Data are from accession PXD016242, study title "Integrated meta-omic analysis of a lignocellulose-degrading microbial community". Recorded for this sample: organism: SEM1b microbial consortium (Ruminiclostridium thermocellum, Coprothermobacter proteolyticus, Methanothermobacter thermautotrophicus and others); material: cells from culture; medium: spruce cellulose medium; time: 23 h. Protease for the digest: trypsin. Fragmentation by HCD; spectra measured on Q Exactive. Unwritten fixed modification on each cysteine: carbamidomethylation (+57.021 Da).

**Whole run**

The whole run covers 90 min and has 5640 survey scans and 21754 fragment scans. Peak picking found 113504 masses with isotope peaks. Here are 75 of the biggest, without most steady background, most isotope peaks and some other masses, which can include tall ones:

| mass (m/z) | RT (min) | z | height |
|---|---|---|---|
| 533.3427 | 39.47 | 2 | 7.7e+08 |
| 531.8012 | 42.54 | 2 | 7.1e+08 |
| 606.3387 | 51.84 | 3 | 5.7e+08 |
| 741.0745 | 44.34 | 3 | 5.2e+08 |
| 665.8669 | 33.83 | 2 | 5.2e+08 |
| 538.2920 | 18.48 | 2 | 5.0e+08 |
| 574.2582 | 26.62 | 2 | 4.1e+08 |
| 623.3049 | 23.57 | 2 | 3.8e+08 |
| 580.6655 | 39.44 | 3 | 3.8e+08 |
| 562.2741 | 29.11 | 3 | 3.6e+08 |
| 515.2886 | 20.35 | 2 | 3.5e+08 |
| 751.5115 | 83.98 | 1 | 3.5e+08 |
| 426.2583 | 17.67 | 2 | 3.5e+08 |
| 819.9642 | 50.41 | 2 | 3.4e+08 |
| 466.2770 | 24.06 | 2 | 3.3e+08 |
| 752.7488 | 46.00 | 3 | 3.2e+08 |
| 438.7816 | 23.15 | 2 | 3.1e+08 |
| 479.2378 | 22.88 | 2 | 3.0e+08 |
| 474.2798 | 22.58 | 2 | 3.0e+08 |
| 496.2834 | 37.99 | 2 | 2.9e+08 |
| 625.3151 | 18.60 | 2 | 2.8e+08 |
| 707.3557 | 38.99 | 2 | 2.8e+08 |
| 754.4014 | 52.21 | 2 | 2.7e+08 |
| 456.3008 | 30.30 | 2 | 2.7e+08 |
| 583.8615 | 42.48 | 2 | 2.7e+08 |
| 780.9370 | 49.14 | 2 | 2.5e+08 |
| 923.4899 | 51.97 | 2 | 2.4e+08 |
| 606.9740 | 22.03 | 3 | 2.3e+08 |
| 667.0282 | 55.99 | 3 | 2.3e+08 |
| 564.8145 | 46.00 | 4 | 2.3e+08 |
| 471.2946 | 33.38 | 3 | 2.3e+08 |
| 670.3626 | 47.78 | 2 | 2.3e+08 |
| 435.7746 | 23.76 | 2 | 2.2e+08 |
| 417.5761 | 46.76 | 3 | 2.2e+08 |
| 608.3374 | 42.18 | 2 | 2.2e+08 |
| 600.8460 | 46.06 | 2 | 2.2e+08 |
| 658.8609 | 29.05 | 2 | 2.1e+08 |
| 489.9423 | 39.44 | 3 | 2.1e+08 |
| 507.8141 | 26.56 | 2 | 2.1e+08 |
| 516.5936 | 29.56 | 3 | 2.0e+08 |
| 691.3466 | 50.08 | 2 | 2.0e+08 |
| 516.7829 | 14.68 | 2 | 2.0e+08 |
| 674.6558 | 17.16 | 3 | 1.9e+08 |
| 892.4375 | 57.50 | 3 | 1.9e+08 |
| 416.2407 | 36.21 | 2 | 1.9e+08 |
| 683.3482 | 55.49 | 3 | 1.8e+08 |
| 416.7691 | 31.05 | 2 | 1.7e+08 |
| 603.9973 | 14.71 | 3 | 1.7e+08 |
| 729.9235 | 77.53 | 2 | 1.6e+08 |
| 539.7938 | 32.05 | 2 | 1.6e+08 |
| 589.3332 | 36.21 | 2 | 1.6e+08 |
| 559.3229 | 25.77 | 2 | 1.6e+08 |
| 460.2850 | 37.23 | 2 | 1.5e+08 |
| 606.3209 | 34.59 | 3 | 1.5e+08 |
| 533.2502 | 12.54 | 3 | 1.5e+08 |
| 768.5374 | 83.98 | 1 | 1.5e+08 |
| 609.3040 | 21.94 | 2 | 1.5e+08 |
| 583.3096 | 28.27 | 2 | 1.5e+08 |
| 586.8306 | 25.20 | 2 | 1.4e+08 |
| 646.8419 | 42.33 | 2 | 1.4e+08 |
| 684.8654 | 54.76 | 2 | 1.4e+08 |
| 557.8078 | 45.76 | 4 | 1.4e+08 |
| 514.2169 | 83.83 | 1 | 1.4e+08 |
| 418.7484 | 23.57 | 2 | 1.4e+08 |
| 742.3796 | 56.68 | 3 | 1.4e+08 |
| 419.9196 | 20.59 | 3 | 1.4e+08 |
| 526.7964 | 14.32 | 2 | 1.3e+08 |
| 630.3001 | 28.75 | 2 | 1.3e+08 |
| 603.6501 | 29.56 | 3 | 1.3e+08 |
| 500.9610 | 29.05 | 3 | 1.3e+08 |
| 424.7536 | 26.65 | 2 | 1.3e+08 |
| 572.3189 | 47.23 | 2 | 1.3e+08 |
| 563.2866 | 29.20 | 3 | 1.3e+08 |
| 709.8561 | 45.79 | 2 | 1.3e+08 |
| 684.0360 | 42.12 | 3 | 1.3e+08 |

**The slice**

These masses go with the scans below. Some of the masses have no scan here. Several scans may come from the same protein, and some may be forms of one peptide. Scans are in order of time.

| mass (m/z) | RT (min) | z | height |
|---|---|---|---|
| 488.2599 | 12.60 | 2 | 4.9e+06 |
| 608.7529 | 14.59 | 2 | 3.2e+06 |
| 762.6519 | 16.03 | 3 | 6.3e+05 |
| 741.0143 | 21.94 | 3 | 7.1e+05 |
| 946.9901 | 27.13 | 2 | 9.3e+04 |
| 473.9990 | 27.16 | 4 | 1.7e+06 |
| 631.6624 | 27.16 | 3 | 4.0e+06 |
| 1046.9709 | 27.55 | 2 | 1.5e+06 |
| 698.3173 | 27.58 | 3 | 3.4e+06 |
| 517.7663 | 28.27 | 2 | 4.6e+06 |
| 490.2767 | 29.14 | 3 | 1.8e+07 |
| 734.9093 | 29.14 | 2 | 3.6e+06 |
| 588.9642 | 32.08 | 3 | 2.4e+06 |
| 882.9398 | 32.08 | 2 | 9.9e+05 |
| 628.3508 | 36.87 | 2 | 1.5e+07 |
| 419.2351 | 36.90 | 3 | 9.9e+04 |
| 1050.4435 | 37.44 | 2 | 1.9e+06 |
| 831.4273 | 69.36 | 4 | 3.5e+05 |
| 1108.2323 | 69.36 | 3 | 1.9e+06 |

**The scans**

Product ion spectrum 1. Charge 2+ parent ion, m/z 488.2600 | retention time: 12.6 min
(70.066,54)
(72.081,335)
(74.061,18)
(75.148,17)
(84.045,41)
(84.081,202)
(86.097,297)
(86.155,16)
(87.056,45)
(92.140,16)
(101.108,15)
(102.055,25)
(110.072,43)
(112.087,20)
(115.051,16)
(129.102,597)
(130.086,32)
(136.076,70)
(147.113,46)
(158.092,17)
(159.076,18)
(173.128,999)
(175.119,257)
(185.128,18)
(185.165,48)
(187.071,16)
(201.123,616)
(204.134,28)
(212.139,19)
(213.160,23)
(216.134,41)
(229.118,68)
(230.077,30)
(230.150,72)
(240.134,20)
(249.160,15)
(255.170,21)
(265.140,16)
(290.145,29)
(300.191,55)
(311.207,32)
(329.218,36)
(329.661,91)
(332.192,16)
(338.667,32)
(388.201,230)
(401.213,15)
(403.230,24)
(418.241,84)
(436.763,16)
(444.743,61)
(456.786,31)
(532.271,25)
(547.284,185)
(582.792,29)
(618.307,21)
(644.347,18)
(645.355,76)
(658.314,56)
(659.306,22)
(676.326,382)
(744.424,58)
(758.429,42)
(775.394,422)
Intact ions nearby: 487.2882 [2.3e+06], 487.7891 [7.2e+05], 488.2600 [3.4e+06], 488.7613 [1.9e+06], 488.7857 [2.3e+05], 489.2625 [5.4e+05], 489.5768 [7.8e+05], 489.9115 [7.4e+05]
What each peak is: 175.119 -> y1; 290.145 -> y2; 418.241 -> y3; 547.284 -> y4; 676.326 -> y5; 338.667 -> y5++; 775.394 -> y6; 388.201 -> y6++; 444.743 -> y7++; 201.123 -> b2; 300.191 -> b3; 158.092 -> y1-NH3; 401.213 -> y3-NH3; 265.140 -> y4-H2O++; 658.314 -> y5-H2O; 659.306 -> y5-NH3; 329.661 -> y5-H2O++; 173.128 -> a2; 185.165 -> int. LV-CO; 213.160 -> int. LV; 229.118 -> int. VE; 72.081 -> imm V; 84.045 -> imm E-H2O; 84.081 -> imm K-NH3; 86.097 -> imm L/I; 101.108 -> imm K; 102.055 -> imm E; 112.087 -> imm R-NH3
Assignment: SLVEEKDR
Posterior probability: 99%
Protein: Membrane protease subunit, stomatin/prohibitin family, contains C-terminal Zn-ribbon domain (Cthe_1756, A3DG98, Acetivibrio thermocellus)

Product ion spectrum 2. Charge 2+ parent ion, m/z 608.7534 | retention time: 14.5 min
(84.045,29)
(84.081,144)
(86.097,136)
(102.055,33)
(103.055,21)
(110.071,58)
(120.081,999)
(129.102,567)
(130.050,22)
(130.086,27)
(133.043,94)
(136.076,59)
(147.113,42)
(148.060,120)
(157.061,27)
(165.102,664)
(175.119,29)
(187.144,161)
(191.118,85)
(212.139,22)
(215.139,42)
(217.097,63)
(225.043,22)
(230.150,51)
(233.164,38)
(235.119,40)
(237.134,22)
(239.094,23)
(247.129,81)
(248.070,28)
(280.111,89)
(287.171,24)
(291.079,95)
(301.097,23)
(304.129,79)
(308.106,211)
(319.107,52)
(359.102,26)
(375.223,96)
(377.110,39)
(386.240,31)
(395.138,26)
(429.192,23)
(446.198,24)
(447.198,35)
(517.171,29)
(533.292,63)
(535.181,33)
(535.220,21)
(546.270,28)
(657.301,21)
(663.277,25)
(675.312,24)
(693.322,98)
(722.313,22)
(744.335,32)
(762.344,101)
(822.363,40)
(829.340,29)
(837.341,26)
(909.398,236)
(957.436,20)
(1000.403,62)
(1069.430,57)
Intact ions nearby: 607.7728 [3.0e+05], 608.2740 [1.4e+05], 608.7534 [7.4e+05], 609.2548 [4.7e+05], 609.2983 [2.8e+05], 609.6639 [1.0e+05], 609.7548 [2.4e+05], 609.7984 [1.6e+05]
What each peak is: 148.060 -> y1; 247.129 -> y2; 375.223 -> y3; 533.292 -> y5; 693.322 -> y6; 822.363 -> y7; 909.398 -> y8; 308.106 -> b2; 395.138 -> b3; 535.220 -> b9++; 130.050 -> y1-H2O; 675.312 -> y6-H2O; 446.198 -> y8-H2O++; 280.111 -> a2; 287.171 -> int. GTK; 301.097 -> int. CGT-H2O; 319.107 -> int. CGT; 359.102 -> int. CSE-H2O; 377.110 -> int. CSE; 386.240 -> int. GTKV; 447.198 -> int. CGTK; 84.045 -> imm E-H2O; 84.081 -> imm K-NH3; 102.055 -> imm E; 120.081 -> imm F; 133.043 -> imm C(cam)
Assignment: FCSECGTKVE
Posterior probability: 99%
Protein: Membrane protease subunit, stomatin/prohibitin family, contains C-terminal Zn-ribbon domain (Cthe_1756, A3DG98, Acetivibrio thermocellus)

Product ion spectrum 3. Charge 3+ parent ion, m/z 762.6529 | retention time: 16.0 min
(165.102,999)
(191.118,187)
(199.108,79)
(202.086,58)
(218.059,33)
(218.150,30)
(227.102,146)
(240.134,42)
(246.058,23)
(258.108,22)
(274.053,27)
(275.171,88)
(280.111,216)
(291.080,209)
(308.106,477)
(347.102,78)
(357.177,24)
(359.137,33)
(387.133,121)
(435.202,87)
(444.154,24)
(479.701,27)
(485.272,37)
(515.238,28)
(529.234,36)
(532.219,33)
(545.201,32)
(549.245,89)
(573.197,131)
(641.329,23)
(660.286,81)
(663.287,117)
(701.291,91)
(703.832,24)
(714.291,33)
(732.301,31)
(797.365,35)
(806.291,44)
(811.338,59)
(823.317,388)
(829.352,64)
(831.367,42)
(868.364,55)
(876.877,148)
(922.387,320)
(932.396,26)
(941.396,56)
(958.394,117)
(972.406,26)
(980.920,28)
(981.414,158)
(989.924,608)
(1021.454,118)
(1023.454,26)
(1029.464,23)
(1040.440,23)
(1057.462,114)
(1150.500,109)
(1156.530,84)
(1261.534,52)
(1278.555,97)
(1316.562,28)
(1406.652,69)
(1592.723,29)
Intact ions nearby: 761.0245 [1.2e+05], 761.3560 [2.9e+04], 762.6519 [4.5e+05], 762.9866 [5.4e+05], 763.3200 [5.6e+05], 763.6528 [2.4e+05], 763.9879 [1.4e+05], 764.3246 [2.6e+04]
What each peak is: 218.150 -> y2; 275.171 -> y3; 435.202 -> y4; 549.245 -> y5; 663.287 -> y6; 823.317 -> y7; 922.387 -> y8; 1021.454 -> y9; 1150.500 -> y10; 1278.555 -> y11; 1406.652 -> y12; 703.832 -> y12++; 1592.723 -> y14; 876.877 -> y15++; 941.396 -> y16++; 989.924 -> y17++; 660.286 -> y17+++; 308.106 -> b2; 532.219 -> y5-NH3; 806.291 -> y7-NH3; 1261.534 -> y11-NH3; 868.364 -> y15-NH3++; 932.396 -> y16-H2O++; 980.920 -> y17-H2O++; 981.414 -> y17-NH3++; 280.111 -> a2; 199.108 -> int. PE-CO; 218.059 -> int. CG; 227.102 -> int. PE; 258.108 -> int. QE; 347.102 -> int. ECG; 357.177 -> int. QEV; 387.133 -> int. CPE; 444.154 -> int. PECG; 485.272 -> int. KQEV; 573.197 -> int. PECGE; 701.291 -> int. PECGEK
Assignment: FCPECGEKQEVVCNNCGAK
Posterior probability: 99%
Protein: Membrane protease subunit, stomatin/prohibitin family, contains C-terminal Zn-ribbon domain (Cthe_1756, A3DG98, Acetivibrio thermocellus)

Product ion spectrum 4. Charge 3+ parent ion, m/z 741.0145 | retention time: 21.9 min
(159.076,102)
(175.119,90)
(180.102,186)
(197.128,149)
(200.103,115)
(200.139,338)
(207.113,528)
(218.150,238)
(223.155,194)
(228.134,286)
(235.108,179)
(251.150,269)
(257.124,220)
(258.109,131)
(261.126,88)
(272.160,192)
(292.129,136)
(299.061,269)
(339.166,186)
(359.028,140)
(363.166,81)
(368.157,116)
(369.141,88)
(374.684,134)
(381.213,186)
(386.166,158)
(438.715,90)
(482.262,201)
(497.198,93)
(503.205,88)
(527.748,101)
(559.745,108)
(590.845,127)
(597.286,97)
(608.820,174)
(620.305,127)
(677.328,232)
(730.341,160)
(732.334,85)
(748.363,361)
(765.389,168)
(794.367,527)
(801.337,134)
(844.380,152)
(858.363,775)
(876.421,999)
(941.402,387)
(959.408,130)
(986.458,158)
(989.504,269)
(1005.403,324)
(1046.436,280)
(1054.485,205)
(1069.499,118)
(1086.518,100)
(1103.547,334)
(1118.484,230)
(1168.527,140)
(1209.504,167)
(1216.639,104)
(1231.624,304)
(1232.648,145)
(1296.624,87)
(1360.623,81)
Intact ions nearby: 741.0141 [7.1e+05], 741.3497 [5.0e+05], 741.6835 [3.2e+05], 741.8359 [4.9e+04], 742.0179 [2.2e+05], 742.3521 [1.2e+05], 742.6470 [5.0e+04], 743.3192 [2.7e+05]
What each peak is: 218.150 -> y2; 381.213 -> y3; 482.262 -> y4; 597.286 -> y5; 801.337 -> y7; 858.363 -> y8; 1005.403 -> y9; 503.205 -> y9++; 1118.484 -> y10; 559.745 -> y10++; 200.139 -> b2; 620.305 -> b5; 677.328 -> b6; 339.166 -> b6++; 748.363 -> b7; 374.684 -> b7++; 876.421 -> b8; 438.715 -> b8++; 989.504 -> b9; 1103.547 -> b10; 1216.639 -> b11; 608.820 -> b11++; 794.367 -> y8-CH4SO; 941.402 -> y9-CH4SO; 1054.485 -> y10-CH4SO; 527.748 -> y10-CH4SO++; 1168.527 -> y11-CH4SO; 1086.518 -> b10-NH3; 200.103 -> int. AQ; 207.113 -> int. AY-CO; 228.134 -> int. IN; 235.108 -> int. AY; 257.124 -> int. GAQ; 258.109 -> int. QE; 261.126 -> int. LM[Oxidation]; 292.129 -> int. YQ; 363.166 -> int. AYQ; 386.166 -> int. QEGA
Assignment: KAYQEGAQINLM[Oxidation]GGM[Oxidation]DTYAK
Posterior probability: 99%
Protein: Membrane protease subunit, stomatin/prohibitin family, contains C-terminal Zn-ribbon domain (Cthe_1756, A3DG98, Acetivibrio thermocellus)

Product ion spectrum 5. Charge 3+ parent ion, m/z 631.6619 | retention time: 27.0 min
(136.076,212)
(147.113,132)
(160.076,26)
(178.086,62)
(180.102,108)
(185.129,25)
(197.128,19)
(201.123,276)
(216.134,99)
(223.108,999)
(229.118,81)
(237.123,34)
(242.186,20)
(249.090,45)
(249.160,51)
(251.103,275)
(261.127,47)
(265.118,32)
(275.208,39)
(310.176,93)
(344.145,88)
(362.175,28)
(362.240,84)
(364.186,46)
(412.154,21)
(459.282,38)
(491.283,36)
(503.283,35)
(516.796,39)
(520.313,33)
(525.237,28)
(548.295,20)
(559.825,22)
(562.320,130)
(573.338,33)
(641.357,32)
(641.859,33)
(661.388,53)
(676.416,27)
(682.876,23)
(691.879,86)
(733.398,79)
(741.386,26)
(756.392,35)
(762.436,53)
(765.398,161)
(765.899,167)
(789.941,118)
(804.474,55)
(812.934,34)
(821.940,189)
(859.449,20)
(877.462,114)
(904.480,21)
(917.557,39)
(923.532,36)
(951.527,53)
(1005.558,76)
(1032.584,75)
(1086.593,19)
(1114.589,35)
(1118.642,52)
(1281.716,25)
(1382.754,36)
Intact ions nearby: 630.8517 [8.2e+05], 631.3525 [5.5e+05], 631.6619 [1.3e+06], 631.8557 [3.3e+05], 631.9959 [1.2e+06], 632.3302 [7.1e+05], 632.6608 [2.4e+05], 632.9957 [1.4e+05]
What each peak is: 147.113 -> y1; 275.208 -> y2; 362.240 -> y3; 491.283 -> y4; 562.320 -> y5; 661.388 -> y6; 762.436 -> y7; 877.462 -> y8; 1005.558 -> y9; 503.283 -> y9++; 1118.642 -> y10; 559.825 -> y10++; 1281.716 -> y11; 641.357 -> y11++; 1382.754 -> y12; 691.879 -> y12++; 765.398 -> y13++; 821.940 -> y14++; 548.295 -> y14+++; 251.103 -> b2; 364.186 -> b3; 859.449 -> y8-H2O; 682.876 -> y12-H2O++; 733.398 -> y13-CH4SO++; 756.392 -> y13-H2O++; 789.941 -> y14-CH4SO++; 812.934 -> y14-H2O++; 223.108 -> a2; 201.123 -> int. TV; 216.134 -> int. SK; 237.123 -> int. TY-CO; 242.186 -> int. LK; 249.090 -> int. M[Oxidation]T; 261.127 -> int. IM[Oxidation]; 265.118 -> int. TY; 362.175 -> int. IM[Oxidation]T; 412.154 -> int. M[Oxidation]TY; 525.237 -> int. YIM[Oxidation]T; 136.076 -> imm Y; 641.859 -> y11++ M+1; 765.899 -> y13++ M+1
Assignment: SYIM[Oxidation]TYLKDTVAESKK
Posterior probability: 99%
Protein: Membrane protease subunit, stomatin/prohibitin family, contains C-terminal Zn-ribbon domain (Cthe_1756, A3DG98, Acetivibrio thermocellus)

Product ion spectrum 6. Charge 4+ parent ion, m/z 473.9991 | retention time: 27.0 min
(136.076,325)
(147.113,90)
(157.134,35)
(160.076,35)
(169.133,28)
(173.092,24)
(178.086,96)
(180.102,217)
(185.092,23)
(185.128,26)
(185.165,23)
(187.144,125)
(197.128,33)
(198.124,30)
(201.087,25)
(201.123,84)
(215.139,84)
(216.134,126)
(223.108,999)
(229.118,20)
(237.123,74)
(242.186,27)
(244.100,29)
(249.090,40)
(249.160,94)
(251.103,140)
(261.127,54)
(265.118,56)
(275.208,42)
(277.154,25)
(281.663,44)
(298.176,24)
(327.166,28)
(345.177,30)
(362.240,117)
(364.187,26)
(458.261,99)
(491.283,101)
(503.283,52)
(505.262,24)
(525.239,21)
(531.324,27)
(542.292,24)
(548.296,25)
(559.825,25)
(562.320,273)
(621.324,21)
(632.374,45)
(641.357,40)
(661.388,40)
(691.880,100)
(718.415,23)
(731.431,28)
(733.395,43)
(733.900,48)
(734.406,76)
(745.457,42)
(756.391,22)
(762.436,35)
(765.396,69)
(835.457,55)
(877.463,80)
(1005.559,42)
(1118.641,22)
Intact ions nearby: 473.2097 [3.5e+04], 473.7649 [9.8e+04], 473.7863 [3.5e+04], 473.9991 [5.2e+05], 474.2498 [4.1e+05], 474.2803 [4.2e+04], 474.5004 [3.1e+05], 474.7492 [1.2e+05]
The same neutral mass as scan 5, at another charge and at about the same time. The peaks in common include scan 5's y9, y9++, y10, y10++, y11++, y12++, y13++ and y14+++.
What each peak is: 147.113 -> y1; 275.208 -> y2; 362.240 -> y3; 491.283 -> y4; 562.320 -> y5; 281.663 -> y5++; 661.388 -> y6; 762.436 -> y7; 877.463 -> y8; 1005.559 -> y9; 503.283 -> y9++; 1118.641 -> y10; 559.825 -> y10++; 641.357 -> y11++; 691.880 -> y12++; 765.396 -> y13++; 548.296 -> y14+++; 251.103 -> b2; 364.187 -> b3; 733.395 -> y13-CH4SO++; 756.391 -> y13-H2O++; 223.108 -> a2; 173.092 -> int. AE-CO; 198.124 -> int. SK-H2O; 201.087 -> int. AE; 201.123 -> int. TV; 216.134 -> int. SK; 237.123 -> int. TY-CO; 242.186 -> int. LK; 249.090 -> int. M[Oxidation]T; 249.160 -> int. YI-CO; 261.127 -> int. IM[Oxidation]; 265.118 -> int. TY; 277.154 -> int. YI; 327.166 -> int. KDT-H2O; 345.177 -> int. KDT; 458.261 -> int. LKDT; 525.239 -> int. YIM[Oxidation]T; 136.076 -> imm Y; 733.900 -> y13-CH4SO++ M+1; 734.406 -> y13-CH4SO++ M+2
Assignment: SYIM[Oxidation]TYLKDTVAESKK
Posterior probability: 99%
Protein: Membrane protease subunit, stomatin/prohibitin family, contains C-terminal Zn-ribbon domain (Cthe_1756, A3DG98, Acetivibrio thermocellus)

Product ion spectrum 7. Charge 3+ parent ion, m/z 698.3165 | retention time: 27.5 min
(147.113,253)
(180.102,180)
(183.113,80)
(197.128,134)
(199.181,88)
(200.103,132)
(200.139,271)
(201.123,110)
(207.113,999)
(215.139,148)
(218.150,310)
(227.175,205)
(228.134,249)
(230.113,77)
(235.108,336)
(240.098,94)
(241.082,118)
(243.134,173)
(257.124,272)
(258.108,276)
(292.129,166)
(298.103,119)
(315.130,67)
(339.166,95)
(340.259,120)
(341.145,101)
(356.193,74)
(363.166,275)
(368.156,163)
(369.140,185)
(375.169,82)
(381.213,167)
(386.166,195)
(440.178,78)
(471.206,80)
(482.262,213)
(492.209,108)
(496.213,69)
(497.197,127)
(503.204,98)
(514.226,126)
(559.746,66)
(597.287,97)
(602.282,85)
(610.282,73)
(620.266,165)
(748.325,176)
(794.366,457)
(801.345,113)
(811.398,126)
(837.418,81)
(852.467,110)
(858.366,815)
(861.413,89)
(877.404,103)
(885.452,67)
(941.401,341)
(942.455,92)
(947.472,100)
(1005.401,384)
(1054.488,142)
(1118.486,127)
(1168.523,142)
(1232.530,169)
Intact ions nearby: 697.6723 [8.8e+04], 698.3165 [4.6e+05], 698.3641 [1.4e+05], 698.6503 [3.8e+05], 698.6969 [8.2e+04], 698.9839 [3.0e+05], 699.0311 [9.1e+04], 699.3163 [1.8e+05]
Compared with scan 4, the neutral mass is about 128.09 Da lighter. Recurring here: that scan's y4, y5, y7, y8, y9, y9++, y10 and y10++. Shifted by that mass: scan 4's b5 to 492.209 (b4 here), b7 to 620.266 (b6 here), b8 to 748.325 (b7 here), b9 to 861.413 (b8 here).
What each peak is: 147.113 -> y1; 218.150 -> y2; 381.213 -> y3; 482.262 -> y4; 597.287 -> y5; 801.345 -> y7; 858.366 -> y8; 1005.401 -> y9; 503.204 -> y9++; 1118.486 -> y10; 559.746 -> y10++; 1232.530 -> y11; 235.108 -> b2; 363.166 -> b3; 492.209 -> b4; 620.266 -> b6; 748.325 -> b7; 861.413 -> b8; 200.139 -> y2-H2O; 201.123 -> y2-NH3; 794.366 -> y8-CH4SO; 941.401 -> y9-CH4SO; 471.206 -> y9-CH4SO++; 1054.488 -> y10-CH4SO; 1168.523 -> y11-CH4SO; 207.113 -> a2; 200.103 -> int. AQ; 228.134 -> int. IN; 230.113 -> int. QE-CO; 240.098 -> int. QE-H2O; 257.124 -> int. GAQ; 258.108 -> int. QE; 292.129 -> int. YQ; 315.130 -> int. QEG; 356.193 -> int. QIN; 375.169 -> int. NLM[Oxidation]; 386.166 -> int. QEGA
Assignment: AYQEGAQINLM[Oxidation]GGM[Oxidation]DTYAK
Posterior probability: 99%
Protein: Membrane protease subunit, stomatin/prohibitin family, contains C-terminal Zn-ribbon domain (Cthe_1756, A3DG98, Acetivibrio thermocellus)

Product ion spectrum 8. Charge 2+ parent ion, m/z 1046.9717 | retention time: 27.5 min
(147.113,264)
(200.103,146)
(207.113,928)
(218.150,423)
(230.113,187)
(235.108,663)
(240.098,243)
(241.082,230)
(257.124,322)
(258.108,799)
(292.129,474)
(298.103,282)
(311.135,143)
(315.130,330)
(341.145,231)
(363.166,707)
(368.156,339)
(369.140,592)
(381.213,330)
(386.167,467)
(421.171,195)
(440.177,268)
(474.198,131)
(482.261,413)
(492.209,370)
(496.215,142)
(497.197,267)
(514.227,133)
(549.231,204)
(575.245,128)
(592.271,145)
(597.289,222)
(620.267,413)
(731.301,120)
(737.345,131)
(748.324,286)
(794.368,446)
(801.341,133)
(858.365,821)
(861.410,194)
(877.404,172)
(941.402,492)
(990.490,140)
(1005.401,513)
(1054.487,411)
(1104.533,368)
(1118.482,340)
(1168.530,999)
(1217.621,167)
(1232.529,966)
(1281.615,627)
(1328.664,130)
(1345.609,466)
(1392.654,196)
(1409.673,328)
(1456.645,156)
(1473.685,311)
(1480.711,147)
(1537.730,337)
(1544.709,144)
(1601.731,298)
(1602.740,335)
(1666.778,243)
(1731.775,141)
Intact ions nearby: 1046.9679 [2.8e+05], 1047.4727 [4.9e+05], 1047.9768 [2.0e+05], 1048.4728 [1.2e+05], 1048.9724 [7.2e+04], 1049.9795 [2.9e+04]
The same neutral mass as scan 7, at another charge and at about the same time. The peaks in common include scan 7's y3, y4, y5, y7, y8, y9, y10 and y11.
What each peak is: 147.113 -> y1; 218.150 -> y2; 381.213 -> y3; 482.261 -> y4; 597.289 -> y5; 801.341 -> y7; 858.365 -> y8; 1005.401 -> y9; 1118.482 -> y10; 1232.529 -> y11; 1345.609 -> y12; 737.345 -> y13++; 1544.709 -> y14; 1601.731 -> y15; 235.108 -> b2; 363.166 -> b3; 492.209 -> b4; 549.231 -> b5; 620.267 -> b6; 748.324 -> b7; 861.410 -> b8; 794.368 -> y8-CH4SO; 941.402 -> y9-CH4SO; 1054.487 -> y10-CH4SO; 1168.530 -> y11-CH4SO; 1281.615 -> y12-CH4SO; 1409.673 -> y13-CH4SO; 1456.645 -> y13-NH3; 1480.711 -> y14-CH4SO; 1537.730 -> y15-CH4SO; 1666.778 -> y16-CH4SO; 474.198 -> b4-H2O; 731.301 -> b7-NH3; 207.113 -> a2; 592.271 -> a6; 200.103 -> int. AQ; 230.113 -> int. QE-CO; 240.098 -> int. QE-H2O; 257.124 -> int. GAQ; 258.108 -> int. QE; 292.129 -> int. YQ; 315.130 -> int. QEG; 386.167 -> int. QEGA; 421.171 -> int. YQE; 1602.740 -> y15 M+1
Assignment: AYQEGAQINLM[Oxidation]GGM[Oxidation]DTYAK
Posterior probability: 99%
Protein: Membrane protease subunit, stomatin/prohibitin family, contains C-terminal Zn-ribbon domain (Cthe_1756, A3DG98, Acetivibrio thermocellus)

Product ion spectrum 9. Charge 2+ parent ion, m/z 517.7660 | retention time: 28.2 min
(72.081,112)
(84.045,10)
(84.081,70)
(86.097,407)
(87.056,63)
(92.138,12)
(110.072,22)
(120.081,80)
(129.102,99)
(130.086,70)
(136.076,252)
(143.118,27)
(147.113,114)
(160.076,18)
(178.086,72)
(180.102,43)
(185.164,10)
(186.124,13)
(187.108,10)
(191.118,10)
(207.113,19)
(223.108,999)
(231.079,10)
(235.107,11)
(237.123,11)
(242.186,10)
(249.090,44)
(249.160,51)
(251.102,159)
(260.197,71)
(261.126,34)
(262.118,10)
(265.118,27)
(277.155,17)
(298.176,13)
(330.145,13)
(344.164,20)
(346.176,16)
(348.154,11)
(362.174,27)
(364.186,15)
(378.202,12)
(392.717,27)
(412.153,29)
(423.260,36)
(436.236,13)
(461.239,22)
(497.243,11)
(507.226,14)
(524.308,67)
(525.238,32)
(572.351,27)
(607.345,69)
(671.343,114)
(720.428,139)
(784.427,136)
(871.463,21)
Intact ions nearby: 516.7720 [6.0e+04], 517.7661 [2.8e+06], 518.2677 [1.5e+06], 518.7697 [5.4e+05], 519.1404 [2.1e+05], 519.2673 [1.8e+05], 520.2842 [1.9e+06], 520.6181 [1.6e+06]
Compared with scan 5, this peptide measures about 858.45 Da lighter. Shared peaks include scan 5's b2, b3 and y1. Moved by the same mass, divided by the ion's charge: that scan's y10 to 260.197 (y2 here), y11 to 423.260 (y3 here), y12 to 524.308 (y4 here), y14++ to 392.717 (y6++ here).
What each peak is: 147.113 -> y1; 260.197 -> y2; 423.260 -> y3; 524.308 -> y4; 671.343 -> y5; 784.427 -> y6; 392.717 -> y6++; 251.102 -> b2; 364.186 -> b3; 129.102 -> y1-H2O; 130.086 -> y1-NH3; 242.186 -> y2-H2O; 607.345 -> y5-CH4SO; 720.428 -> y6-CH4SO; 346.176 -> b3-H2O; 223.108 -> a2; 231.079 -> int. M[Oxidation]T-H2O; 237.123 -> int. TY-CO; 249.090 -> int. M[Oxidation]T; 249.160 -> int. YI-CO; 261.126 -> int. IM[Oxidation]; 265.118 -> int. TY; 277.155 -> int. YI; 344.164 -> int. IM[Oxidation]T-H2O; 362.174 -> int. IM[Oxidation]T; 378.202 -> int. TYL; 412.153 -> int. M[Oxidation]TY; 525.238 -> int. YIM[Oxidation]T; 84.081 -> imm K-NH3; 86.097 -> imm L/I; 136.076 -> imm Y
Assignment: SYIM[Oxidation]TYLK
Posterior probability: 99%
Protein: Membrane protease subunit, stomatin/prohibitin family, contains C-terminal Zn-ribbon domain (Cthe_1756, A3DG98, Acetivibrio thermocellus)

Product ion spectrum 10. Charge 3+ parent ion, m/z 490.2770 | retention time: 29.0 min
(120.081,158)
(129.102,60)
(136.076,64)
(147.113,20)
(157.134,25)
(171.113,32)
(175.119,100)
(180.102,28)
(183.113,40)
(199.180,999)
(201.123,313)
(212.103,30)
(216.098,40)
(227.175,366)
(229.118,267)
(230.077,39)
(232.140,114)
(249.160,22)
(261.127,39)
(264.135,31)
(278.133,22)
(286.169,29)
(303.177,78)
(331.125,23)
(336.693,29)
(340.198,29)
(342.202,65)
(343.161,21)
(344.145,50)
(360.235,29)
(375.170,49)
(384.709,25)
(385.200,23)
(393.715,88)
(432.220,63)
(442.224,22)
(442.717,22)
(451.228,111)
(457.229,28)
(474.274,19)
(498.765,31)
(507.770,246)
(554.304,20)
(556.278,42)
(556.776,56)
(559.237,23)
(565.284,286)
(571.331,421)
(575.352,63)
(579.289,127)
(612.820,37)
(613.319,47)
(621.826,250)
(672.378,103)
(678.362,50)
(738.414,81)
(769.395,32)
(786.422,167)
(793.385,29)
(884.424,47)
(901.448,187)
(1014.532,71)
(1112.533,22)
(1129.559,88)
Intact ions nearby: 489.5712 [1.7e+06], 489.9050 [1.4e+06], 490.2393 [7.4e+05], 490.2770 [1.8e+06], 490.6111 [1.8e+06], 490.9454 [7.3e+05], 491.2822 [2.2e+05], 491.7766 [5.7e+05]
What each peak is: 175.119 -> y1; 232.140 -> y2; 360.235 -> y3; 474.274 -> y4; 571.331 -> y5; 286.169 -> y5++; 672.378 -> y6; 336.693 -> y6++; 786.422 -> y7; 393.715 -> y7++; 901.448 -> y8; 451.228 -> y8++; 1014.532 -> y9; 507.770 -> y9++; 1129.559 -> y10; 565.284 -> y10++; 621.826 -> y11++; 678.362 -> y12++; 227.175 -> b2; 554.304 -> y5-NH3; 769.395 -> y7-NH3; 384.709 -> y7-H2O++; 385.200 -> y7-NH3++; 884.424 -> y8-NH3; 442.224 -> y8-H2O++; 442.717 -> y8-NH3++; 498.765 -> y9-H2O++; 1112.533 -> y10-NH3; 556.278 -> y10-H2O++; 556.776 -> y10-NH3++; 612.820 -> y11-H2O++; 199.180 -> a2; 201.123 -> int. ID-CO; 212.103 -> int. PN; 216.098 -> int. NT; 229.118 -> int. ID; 230.077 -> int. DN; 331.125 -> int. DNT; 340.198 -> int. PNK; 342.202 -> int. LID; 343.161 -> int. LDN; 344.145 -> int. DLD; 457.229 -> int. IDLD; 613.319 -> y11-H2O++ M+1
Assignment: LLIDLDNTPNKGR
Posterior probability: 99%
Protein: Enolase (eno, F4LQU7, Tepidanaerobacter acetatoxydans)

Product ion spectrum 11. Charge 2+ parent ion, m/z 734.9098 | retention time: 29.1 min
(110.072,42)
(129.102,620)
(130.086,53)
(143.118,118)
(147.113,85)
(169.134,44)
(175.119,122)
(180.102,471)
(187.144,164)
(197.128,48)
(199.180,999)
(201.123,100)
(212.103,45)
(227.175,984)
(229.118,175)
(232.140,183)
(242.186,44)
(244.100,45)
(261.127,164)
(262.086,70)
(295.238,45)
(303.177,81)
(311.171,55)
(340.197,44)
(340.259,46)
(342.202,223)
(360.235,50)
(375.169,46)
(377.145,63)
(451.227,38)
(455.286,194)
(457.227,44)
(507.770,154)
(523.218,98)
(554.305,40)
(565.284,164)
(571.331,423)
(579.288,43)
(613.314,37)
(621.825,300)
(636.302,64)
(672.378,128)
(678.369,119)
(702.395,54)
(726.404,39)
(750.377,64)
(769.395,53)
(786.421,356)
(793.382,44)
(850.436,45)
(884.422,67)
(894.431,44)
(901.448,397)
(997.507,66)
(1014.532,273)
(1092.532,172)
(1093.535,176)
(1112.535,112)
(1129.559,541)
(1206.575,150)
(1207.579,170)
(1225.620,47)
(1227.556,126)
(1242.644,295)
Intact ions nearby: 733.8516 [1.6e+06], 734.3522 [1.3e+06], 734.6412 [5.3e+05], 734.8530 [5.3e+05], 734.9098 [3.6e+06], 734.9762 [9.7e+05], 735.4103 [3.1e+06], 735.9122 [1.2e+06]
The same neutral mass as scan 10, in a different charge state and at about the same time. Recurring here: scan 10's y8, y8++, y9, y9++, y10, y10++, y11++ and y12++.
What each peak is: 175.119 -> y1; 232.140 -> y2; 360.235 -> y3; 571.331 -> y5; 672.378 -> y6; 786.421 -> y7; 901.448 -> y8; 451.227 -> y8++; 1014.532 -> y9; 507.770 -> y9++; 1129.559 -> y10; 565.284 -> y10++; 1242.644 -> y11; 621.825 -> y11++; 678.369 -> y12++; 227.175 -> b2; 340.259 -> b3; 455.286 -> b4; 554.305 -> y5-NH3; 769.395 -> y7-NH3; 884.422 -> y8-NH3; 997.507 -> y9-NH3; 1112.535 -> y10-NH3; 1225.620 -> y11-NH3; 613.314 -> y11-NH3++; 199.180 -> a2; 201.123 -> int. ID-CO; 212.103 -> int. PN; 229.118 -> int. ID; 340.197 -> int. PNK; 342.202 -> int. LID; 457.227 -> int. IDLD
Assignment: LLIDLDNTPNKGR
Posterior probability: 99%
Protein: Enolase (eno, F4LQU7, Tepidanaerobacter acetatoxydans)

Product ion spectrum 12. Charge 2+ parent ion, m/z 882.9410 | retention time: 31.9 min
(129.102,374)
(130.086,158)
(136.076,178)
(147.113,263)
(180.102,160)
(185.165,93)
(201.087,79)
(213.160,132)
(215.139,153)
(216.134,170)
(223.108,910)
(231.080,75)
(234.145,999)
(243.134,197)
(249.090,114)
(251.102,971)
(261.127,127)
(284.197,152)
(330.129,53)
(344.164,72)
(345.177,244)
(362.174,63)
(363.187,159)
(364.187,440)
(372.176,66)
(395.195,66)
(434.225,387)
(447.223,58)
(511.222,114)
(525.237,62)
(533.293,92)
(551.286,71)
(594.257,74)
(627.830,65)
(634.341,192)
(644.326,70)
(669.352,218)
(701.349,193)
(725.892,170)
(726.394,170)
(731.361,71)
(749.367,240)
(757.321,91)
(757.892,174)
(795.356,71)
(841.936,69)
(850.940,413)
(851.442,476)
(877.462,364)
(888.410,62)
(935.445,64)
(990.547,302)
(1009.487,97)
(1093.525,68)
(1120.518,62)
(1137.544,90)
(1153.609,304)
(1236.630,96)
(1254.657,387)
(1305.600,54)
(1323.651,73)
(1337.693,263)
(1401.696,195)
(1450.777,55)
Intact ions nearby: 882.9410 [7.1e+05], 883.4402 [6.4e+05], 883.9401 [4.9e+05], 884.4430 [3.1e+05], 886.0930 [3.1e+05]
Compared with scan 5, the neutral mass is about 128.10 Da lighter. Recurring here: scan 5's b2, b3 and y1. Shifted by that mass: scan 5's y3 to 234.145 (y2 here), y4 to 363.187 (y3 here), y5 to 434.225 (y4 here), y6 to 533.293 (y5 here), y7 to 634.341 (y6 here).
What each peak is: 147.113 -> y1; 234.145 -> y2; 363.187 -> y3; 434.225 -> y4; 533.293 -> y5; 634.341 -> y6; 749.367 -> y7; 877.462 -> y8; 990.547 -> y9; 1153.609 -> y10; 1254.657 -> y11; 627.830 -> y11++; 1401.696 -> y12; 701.349 -> y12++; 757.892 -> y13++; 251.102 -> b2; 364.187 -> b3; 511.222 -> b4; 888.410 -> b7; 129.102 -> y1-H2O; 130.086 -> y1-NH3; 216.134 -> y2-H2O; 345.177 -> y3-H2O; 731.361 -> y7-H2O; 1337.693 -> y12-CH4SO; 669.352 -> y12-CH4SO++; 1450.777 -> y13-CH4SO; 725.892 -> y13-CH4SO++; 447.223 -> b4-CH4SO; 594.257 -> b5-H2O; 757.321 -> b6-H2O; 223.108 -> a2; 850.940 -> precursor-CH4SO++; 201.087 -> int. AE; 231.080 -> int. M[Oxidation]T-H2O; 249.090 -> int. M[Oxidation]T; 261.127 -> int. IM[Oxidation]; 344.164 -> int. IM[Oxidation]T-H2O; 362.174 -> int. IM[Oxidation]T; 525.237 -> int. YIM[Oxidation]T; 136.076 -> imm Y; 726.394 -> y13-CH4SO++ M+1; 851.442 -> precursor-CH4SO++ M+1
Assignment: SYIM[Oxidation]TYLKDTVAESK
Posterior probability: 99%
Protein: Membrane protease subunit, stomatin/prohibitin family, contains C-terminal Zn-ribbon domain (Cthe_1756, A3DG98, Acetivibrio thermocellus)

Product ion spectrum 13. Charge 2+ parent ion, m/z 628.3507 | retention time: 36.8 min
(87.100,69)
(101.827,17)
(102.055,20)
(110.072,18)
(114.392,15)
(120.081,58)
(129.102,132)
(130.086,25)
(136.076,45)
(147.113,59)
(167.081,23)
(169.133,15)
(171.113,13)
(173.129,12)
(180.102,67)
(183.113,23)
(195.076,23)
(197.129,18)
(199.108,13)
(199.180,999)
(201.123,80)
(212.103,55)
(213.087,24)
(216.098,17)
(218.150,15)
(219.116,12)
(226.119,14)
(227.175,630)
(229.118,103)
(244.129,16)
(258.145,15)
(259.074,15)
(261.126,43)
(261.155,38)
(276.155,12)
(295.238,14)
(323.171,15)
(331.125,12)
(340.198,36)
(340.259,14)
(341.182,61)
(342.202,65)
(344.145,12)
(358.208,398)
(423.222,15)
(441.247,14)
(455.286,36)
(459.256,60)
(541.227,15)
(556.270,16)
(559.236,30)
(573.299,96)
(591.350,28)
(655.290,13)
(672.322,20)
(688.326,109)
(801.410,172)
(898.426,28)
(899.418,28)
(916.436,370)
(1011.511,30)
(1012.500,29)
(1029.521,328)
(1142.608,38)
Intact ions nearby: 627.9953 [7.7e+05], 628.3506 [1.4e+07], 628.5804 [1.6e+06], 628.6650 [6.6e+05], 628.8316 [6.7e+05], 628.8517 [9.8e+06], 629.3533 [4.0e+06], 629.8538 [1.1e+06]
Relative to scan 11, this peptide measures about 213.12 Da lighter. Shared peaks include scan 11's b2, b3 and b4. Shifted by that mass: scan 11's y3 to 147.113 (y1 here), y5 to 358.208 (y3 here), y6 to 459.256 (y4 here), y7 to 573.299 (y5 here), y8 to 688.326 (y6 here).
What each peak is: 147.113 -> y1; 261.155 -> y2; 358.208 -> y3; 459.256 -> y4; 573.299 -> y5; 688.326 -> y6; 801.410 -> y7; 916.436 -> y8; 1029.521 -> y9; 1142.608 -> y10; 227.175 -> b2; 340.259 -> b3; 455.286 -> b4; 129.102 -> y1-H2O; 130.086 -> y1-NH3; 244.129 -> y2-NH3; 340.198 -> y3-H2O; 341.182 -> y3-NH3; 441.247 -> y4-H2O; 556.270 -> y5-NH3; 898.426 -> y8-H2O; 899.418 -> y8-NH3; 1011.511 -> y9-H2O; 1012.500 -> y9-NH3; 199.180 -> a2; 171.113 -> int. TP-CO; 199.108 -> int. TP; 201.123 -> int. ID-CO; 212.103 -> int. PN; 216.098 -> int. NT; 229.118 -> int. ID; 331.125 -> int. DNT; 342.202 -> int. LID; 344.145 -> int. DLD
Assignment: LLIDLDNTPNK
Posterior probability: 99%
Protein: Enolase (eno, F4LQU7, Tepidanaerobacter acetatoxydans)

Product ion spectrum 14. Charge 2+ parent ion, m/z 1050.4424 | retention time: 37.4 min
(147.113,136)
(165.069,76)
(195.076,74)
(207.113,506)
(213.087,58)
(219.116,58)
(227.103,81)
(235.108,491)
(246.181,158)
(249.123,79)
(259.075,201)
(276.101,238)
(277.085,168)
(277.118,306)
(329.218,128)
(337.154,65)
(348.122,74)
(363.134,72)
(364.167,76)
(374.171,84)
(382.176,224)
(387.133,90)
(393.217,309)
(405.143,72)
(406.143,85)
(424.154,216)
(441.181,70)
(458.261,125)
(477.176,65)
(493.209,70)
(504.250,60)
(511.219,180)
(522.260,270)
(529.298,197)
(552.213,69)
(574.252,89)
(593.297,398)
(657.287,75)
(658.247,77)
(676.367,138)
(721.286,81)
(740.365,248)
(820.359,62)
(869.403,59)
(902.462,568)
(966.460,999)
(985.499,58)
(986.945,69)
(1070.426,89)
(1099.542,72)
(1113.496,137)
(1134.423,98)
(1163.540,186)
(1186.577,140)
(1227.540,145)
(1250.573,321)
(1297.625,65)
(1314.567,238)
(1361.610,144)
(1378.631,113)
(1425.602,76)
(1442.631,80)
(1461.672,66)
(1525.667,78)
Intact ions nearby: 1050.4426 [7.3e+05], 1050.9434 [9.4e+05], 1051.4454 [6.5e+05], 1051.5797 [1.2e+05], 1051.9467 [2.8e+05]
What each peak is: 147.113 -> y1; 246.181 -> y2; 1113.496 -> y9; 1227.540 -> y10; 1314.567 -> y11; 1442.631 -> y12; 235.108 -> b2; 382.176 -> b3; 511.219 -> b4; 658.247 -> b5; 1425.602 -> y12-NH3; 1525.667 -> y13-CH4SO; 364.167 -> b3-H2O; 493.209 -> b4-H2O; 207.113 -> a2; 363.134 -> int. M[Oxidation]QS; 374.171 -> int. PEF; 387.133 -> int. EM[Oxidation]Q-H2O; 405.143 -> int. EM[Oxidation]Q; 406.143 -> int. FEM[Oxidation]-H2O; 424.154 -> int. FEM[Oxidation]; 477.176 -> int. M[Oxidation]QSN; 552.213 -> int. FEM[Oxidation]Q; 574.252 -> int. PEFAE
Assignment: SFFEM[Oxidation]QSNMPEFAEM[Dioxidation]VK
Posterior probability: 55%
Could also be: SFFEM[Oxidation]QSNM[Dioxidation]PEFAEMVK (confidence 30%)
Same sequence; the site is what is uncertain.
Protein: Membrane protease subunit, stomatin/prohibitin family, contains C-terminal Zn-ribbon domain (Cthe_1756, A3DG98, Acetivibrio thermocellus)

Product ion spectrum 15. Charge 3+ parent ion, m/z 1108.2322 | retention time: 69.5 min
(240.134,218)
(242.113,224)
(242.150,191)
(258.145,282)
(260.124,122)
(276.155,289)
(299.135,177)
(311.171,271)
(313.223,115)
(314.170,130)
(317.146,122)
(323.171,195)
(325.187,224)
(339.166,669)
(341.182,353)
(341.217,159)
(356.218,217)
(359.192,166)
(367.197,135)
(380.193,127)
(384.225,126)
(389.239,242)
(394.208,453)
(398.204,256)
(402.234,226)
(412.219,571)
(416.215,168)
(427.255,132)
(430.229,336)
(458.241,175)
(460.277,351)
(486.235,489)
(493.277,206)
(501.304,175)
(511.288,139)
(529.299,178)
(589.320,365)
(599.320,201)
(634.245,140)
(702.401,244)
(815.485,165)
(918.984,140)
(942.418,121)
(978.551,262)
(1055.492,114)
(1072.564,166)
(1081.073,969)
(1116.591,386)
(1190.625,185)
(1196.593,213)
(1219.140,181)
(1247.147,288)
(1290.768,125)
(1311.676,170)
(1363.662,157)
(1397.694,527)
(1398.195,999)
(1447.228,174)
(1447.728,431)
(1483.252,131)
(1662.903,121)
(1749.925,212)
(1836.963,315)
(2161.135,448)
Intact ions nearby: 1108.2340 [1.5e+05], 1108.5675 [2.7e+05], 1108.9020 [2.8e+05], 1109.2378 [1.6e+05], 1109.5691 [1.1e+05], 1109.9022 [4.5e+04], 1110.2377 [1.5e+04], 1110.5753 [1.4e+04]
What each peak is: 276.155 -> y2; 389.239 -> y3; 460.277 -> y4; 589.320 -> y5; 702.401 -> y6; 815.485 -> y7; 978.551 -> y8; 1290.768 -> y11; 1662.903 -> y14; 1749.925 -> y15; 1836.963 -> y16; 918.984 -> y16++; 2161.135 -> y19; 1081.073 -> y19++; 1116.591 -> y20++; 1247.147 -> y23++; 1311.676 -> y24++; 1397.694 -> y26++; 1447.228 -> y27++; 258.145 -> b3; 359.192 -> b4; 430.229 -> b5; 529.299 -> b6; 1072.564 -> y19-NH3++; 240.134 -> b3-H2O; 341.182 -> b4-H2O; 412.219 -> b5-H2O; 511.288 -> b6-H2O; 402.234 -> a5; 501.304 -> a6; 242.113 -> int. STA-H2O; 260.124 -> int. STA; 313.223 -> int. AIK; 314.170 -> int. EAI; 325.187 -> int. PNL; 356.218 -> int. IIE; 427.255 -> int. IIEA; 1398.195 -> y26++ M+1; 1447.728 -> y27++ M+1
Assignment: GLSTAVGDEGGFAPNLSSNEEAIKYIIEAIEK
Posterior probability: 99%
Protein: Enolase (eno, F4LQU7, Tepidanaerobacter acetatoxydans)

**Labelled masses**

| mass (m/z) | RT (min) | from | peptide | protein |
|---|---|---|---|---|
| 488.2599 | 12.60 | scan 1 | SLVEEKDR | Membrane protease subunit, stomatin/prohibitin family, contains C-terminal Zn-ribbon domain (A3DG98) |
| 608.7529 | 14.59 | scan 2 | FCSECGTKVE | Membrane protease subunit, stomatin/prohibitin family, contains C-terminal Zn-ribbon domain (A3DG98) |
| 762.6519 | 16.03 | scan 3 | FCPECGEKQEVVCNNCGAK | Membrane protease subunit, stomatin/prohibitin family, contains C-terminal Zn-ribbon domain (A3DG98) |
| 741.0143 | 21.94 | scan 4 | KAYQEGAQINLM[Oxidation]GGM[Oxidation]DTYAK | Membrane protease subunit, stomatin/prohibitin family, contains C-terminal Zn-ribbon domain (A3DG98) |
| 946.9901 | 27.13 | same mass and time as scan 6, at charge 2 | SYIM[Oxidation]TYLKDTVAESKK | Membrane protease subunit, stomatin/prohibitin family, contains C-terminal Zn-ribbon domain (A3DG98) |
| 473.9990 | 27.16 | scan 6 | SYIM[Oxidation]TYLKDTVAESKK | Membrane protease subunit, stomatin/prohibitin family, contains C-terminal Zn-ribbon domain (A3DG98) |
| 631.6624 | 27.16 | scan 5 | SYIM[Oxidation]TYLKDTVAESKK | Membrane protease subunit, stomatin/prohibitin family, contains C-terminal Zn-ribbon domain (A3DG98) |
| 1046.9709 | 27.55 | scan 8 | AYQEGAQINLM[Oxidation]GGM[Oxidation]DTYAK | Membrane protease subunit, stomatin/prohibitin family, contains C-terminal Zn-ribbon domain (A3DG98) |
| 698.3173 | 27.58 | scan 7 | AYQEGAQINLM[Oxidation]GGM[Oxidation]DTYAK | Membrane protease subunit, stomatin/prohibitin family, contains C-terminal Zn-ribbon domain (A3DG98) |
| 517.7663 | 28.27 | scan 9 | SYIM[Oxidation]TYLK | Membrane protease subunit, stomatin/prohibitin family, contains C-terminal Zn-ribbon domain (A3DG98) |
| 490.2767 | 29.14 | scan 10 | LLIDLDNTPNKGR | eno |
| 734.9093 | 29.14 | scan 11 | LLIDLDNTPNKGR | eno |
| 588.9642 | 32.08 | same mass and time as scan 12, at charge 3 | SYIM[Oxidation]TYLKDTVAESK | Membrane protease subunit, stomatin/prohibitin family, contains C-terminal Zn-ribbon domain (A3DG98) |
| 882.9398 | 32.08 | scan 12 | SYIM[Oxidation]TYLKDTVAESK | Membrane protease subunit, stomatin/prohibitin family, contains C-terminal Zn-ribbon domain (A3DG98) |
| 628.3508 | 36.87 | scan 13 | LLIDLDNTPNK | eno |
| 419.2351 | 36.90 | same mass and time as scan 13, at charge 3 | LLIDLDNTPNK | eno |
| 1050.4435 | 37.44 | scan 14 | SFFEM[Oxidation]QSNMPEFAEM[Dioxidation]VK (site uncertain) | Membrane protease subunit, stomatin/prohibitin family, contains C-terminal Zn-ribbon domain (A3DG98) |
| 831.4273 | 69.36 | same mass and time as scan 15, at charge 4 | GLSTAVGDEGGFAPNLSSNEEAIKYIIEAIEK | eno |
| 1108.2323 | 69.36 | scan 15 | GLSTAVGDEGGFAPNLSSNEEAIKYIIEAIEK | eno |

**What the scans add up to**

- Scans 1, 2, 3, 4, 5, 6, 7, 8, 9, 12 and 14: 9 peptides of Membrane protease subunit, stomatin/prohibitin family, contains C-terminal Zn-ribbon domain (Cthe_1756, A3DG98, Acetivibrio thermocellus). These scans cover residues 164-196, 226-245, 333-340, 354-372 and 379-388 of its 388 residues.
- Scans 10, 11, 13 and 15: 3 peptides of Enolase (eno, F4LQU7, Tepidanaerobacter acetatoxydans). These scans cover residues 93-105 and 197-228 of its 428 residues.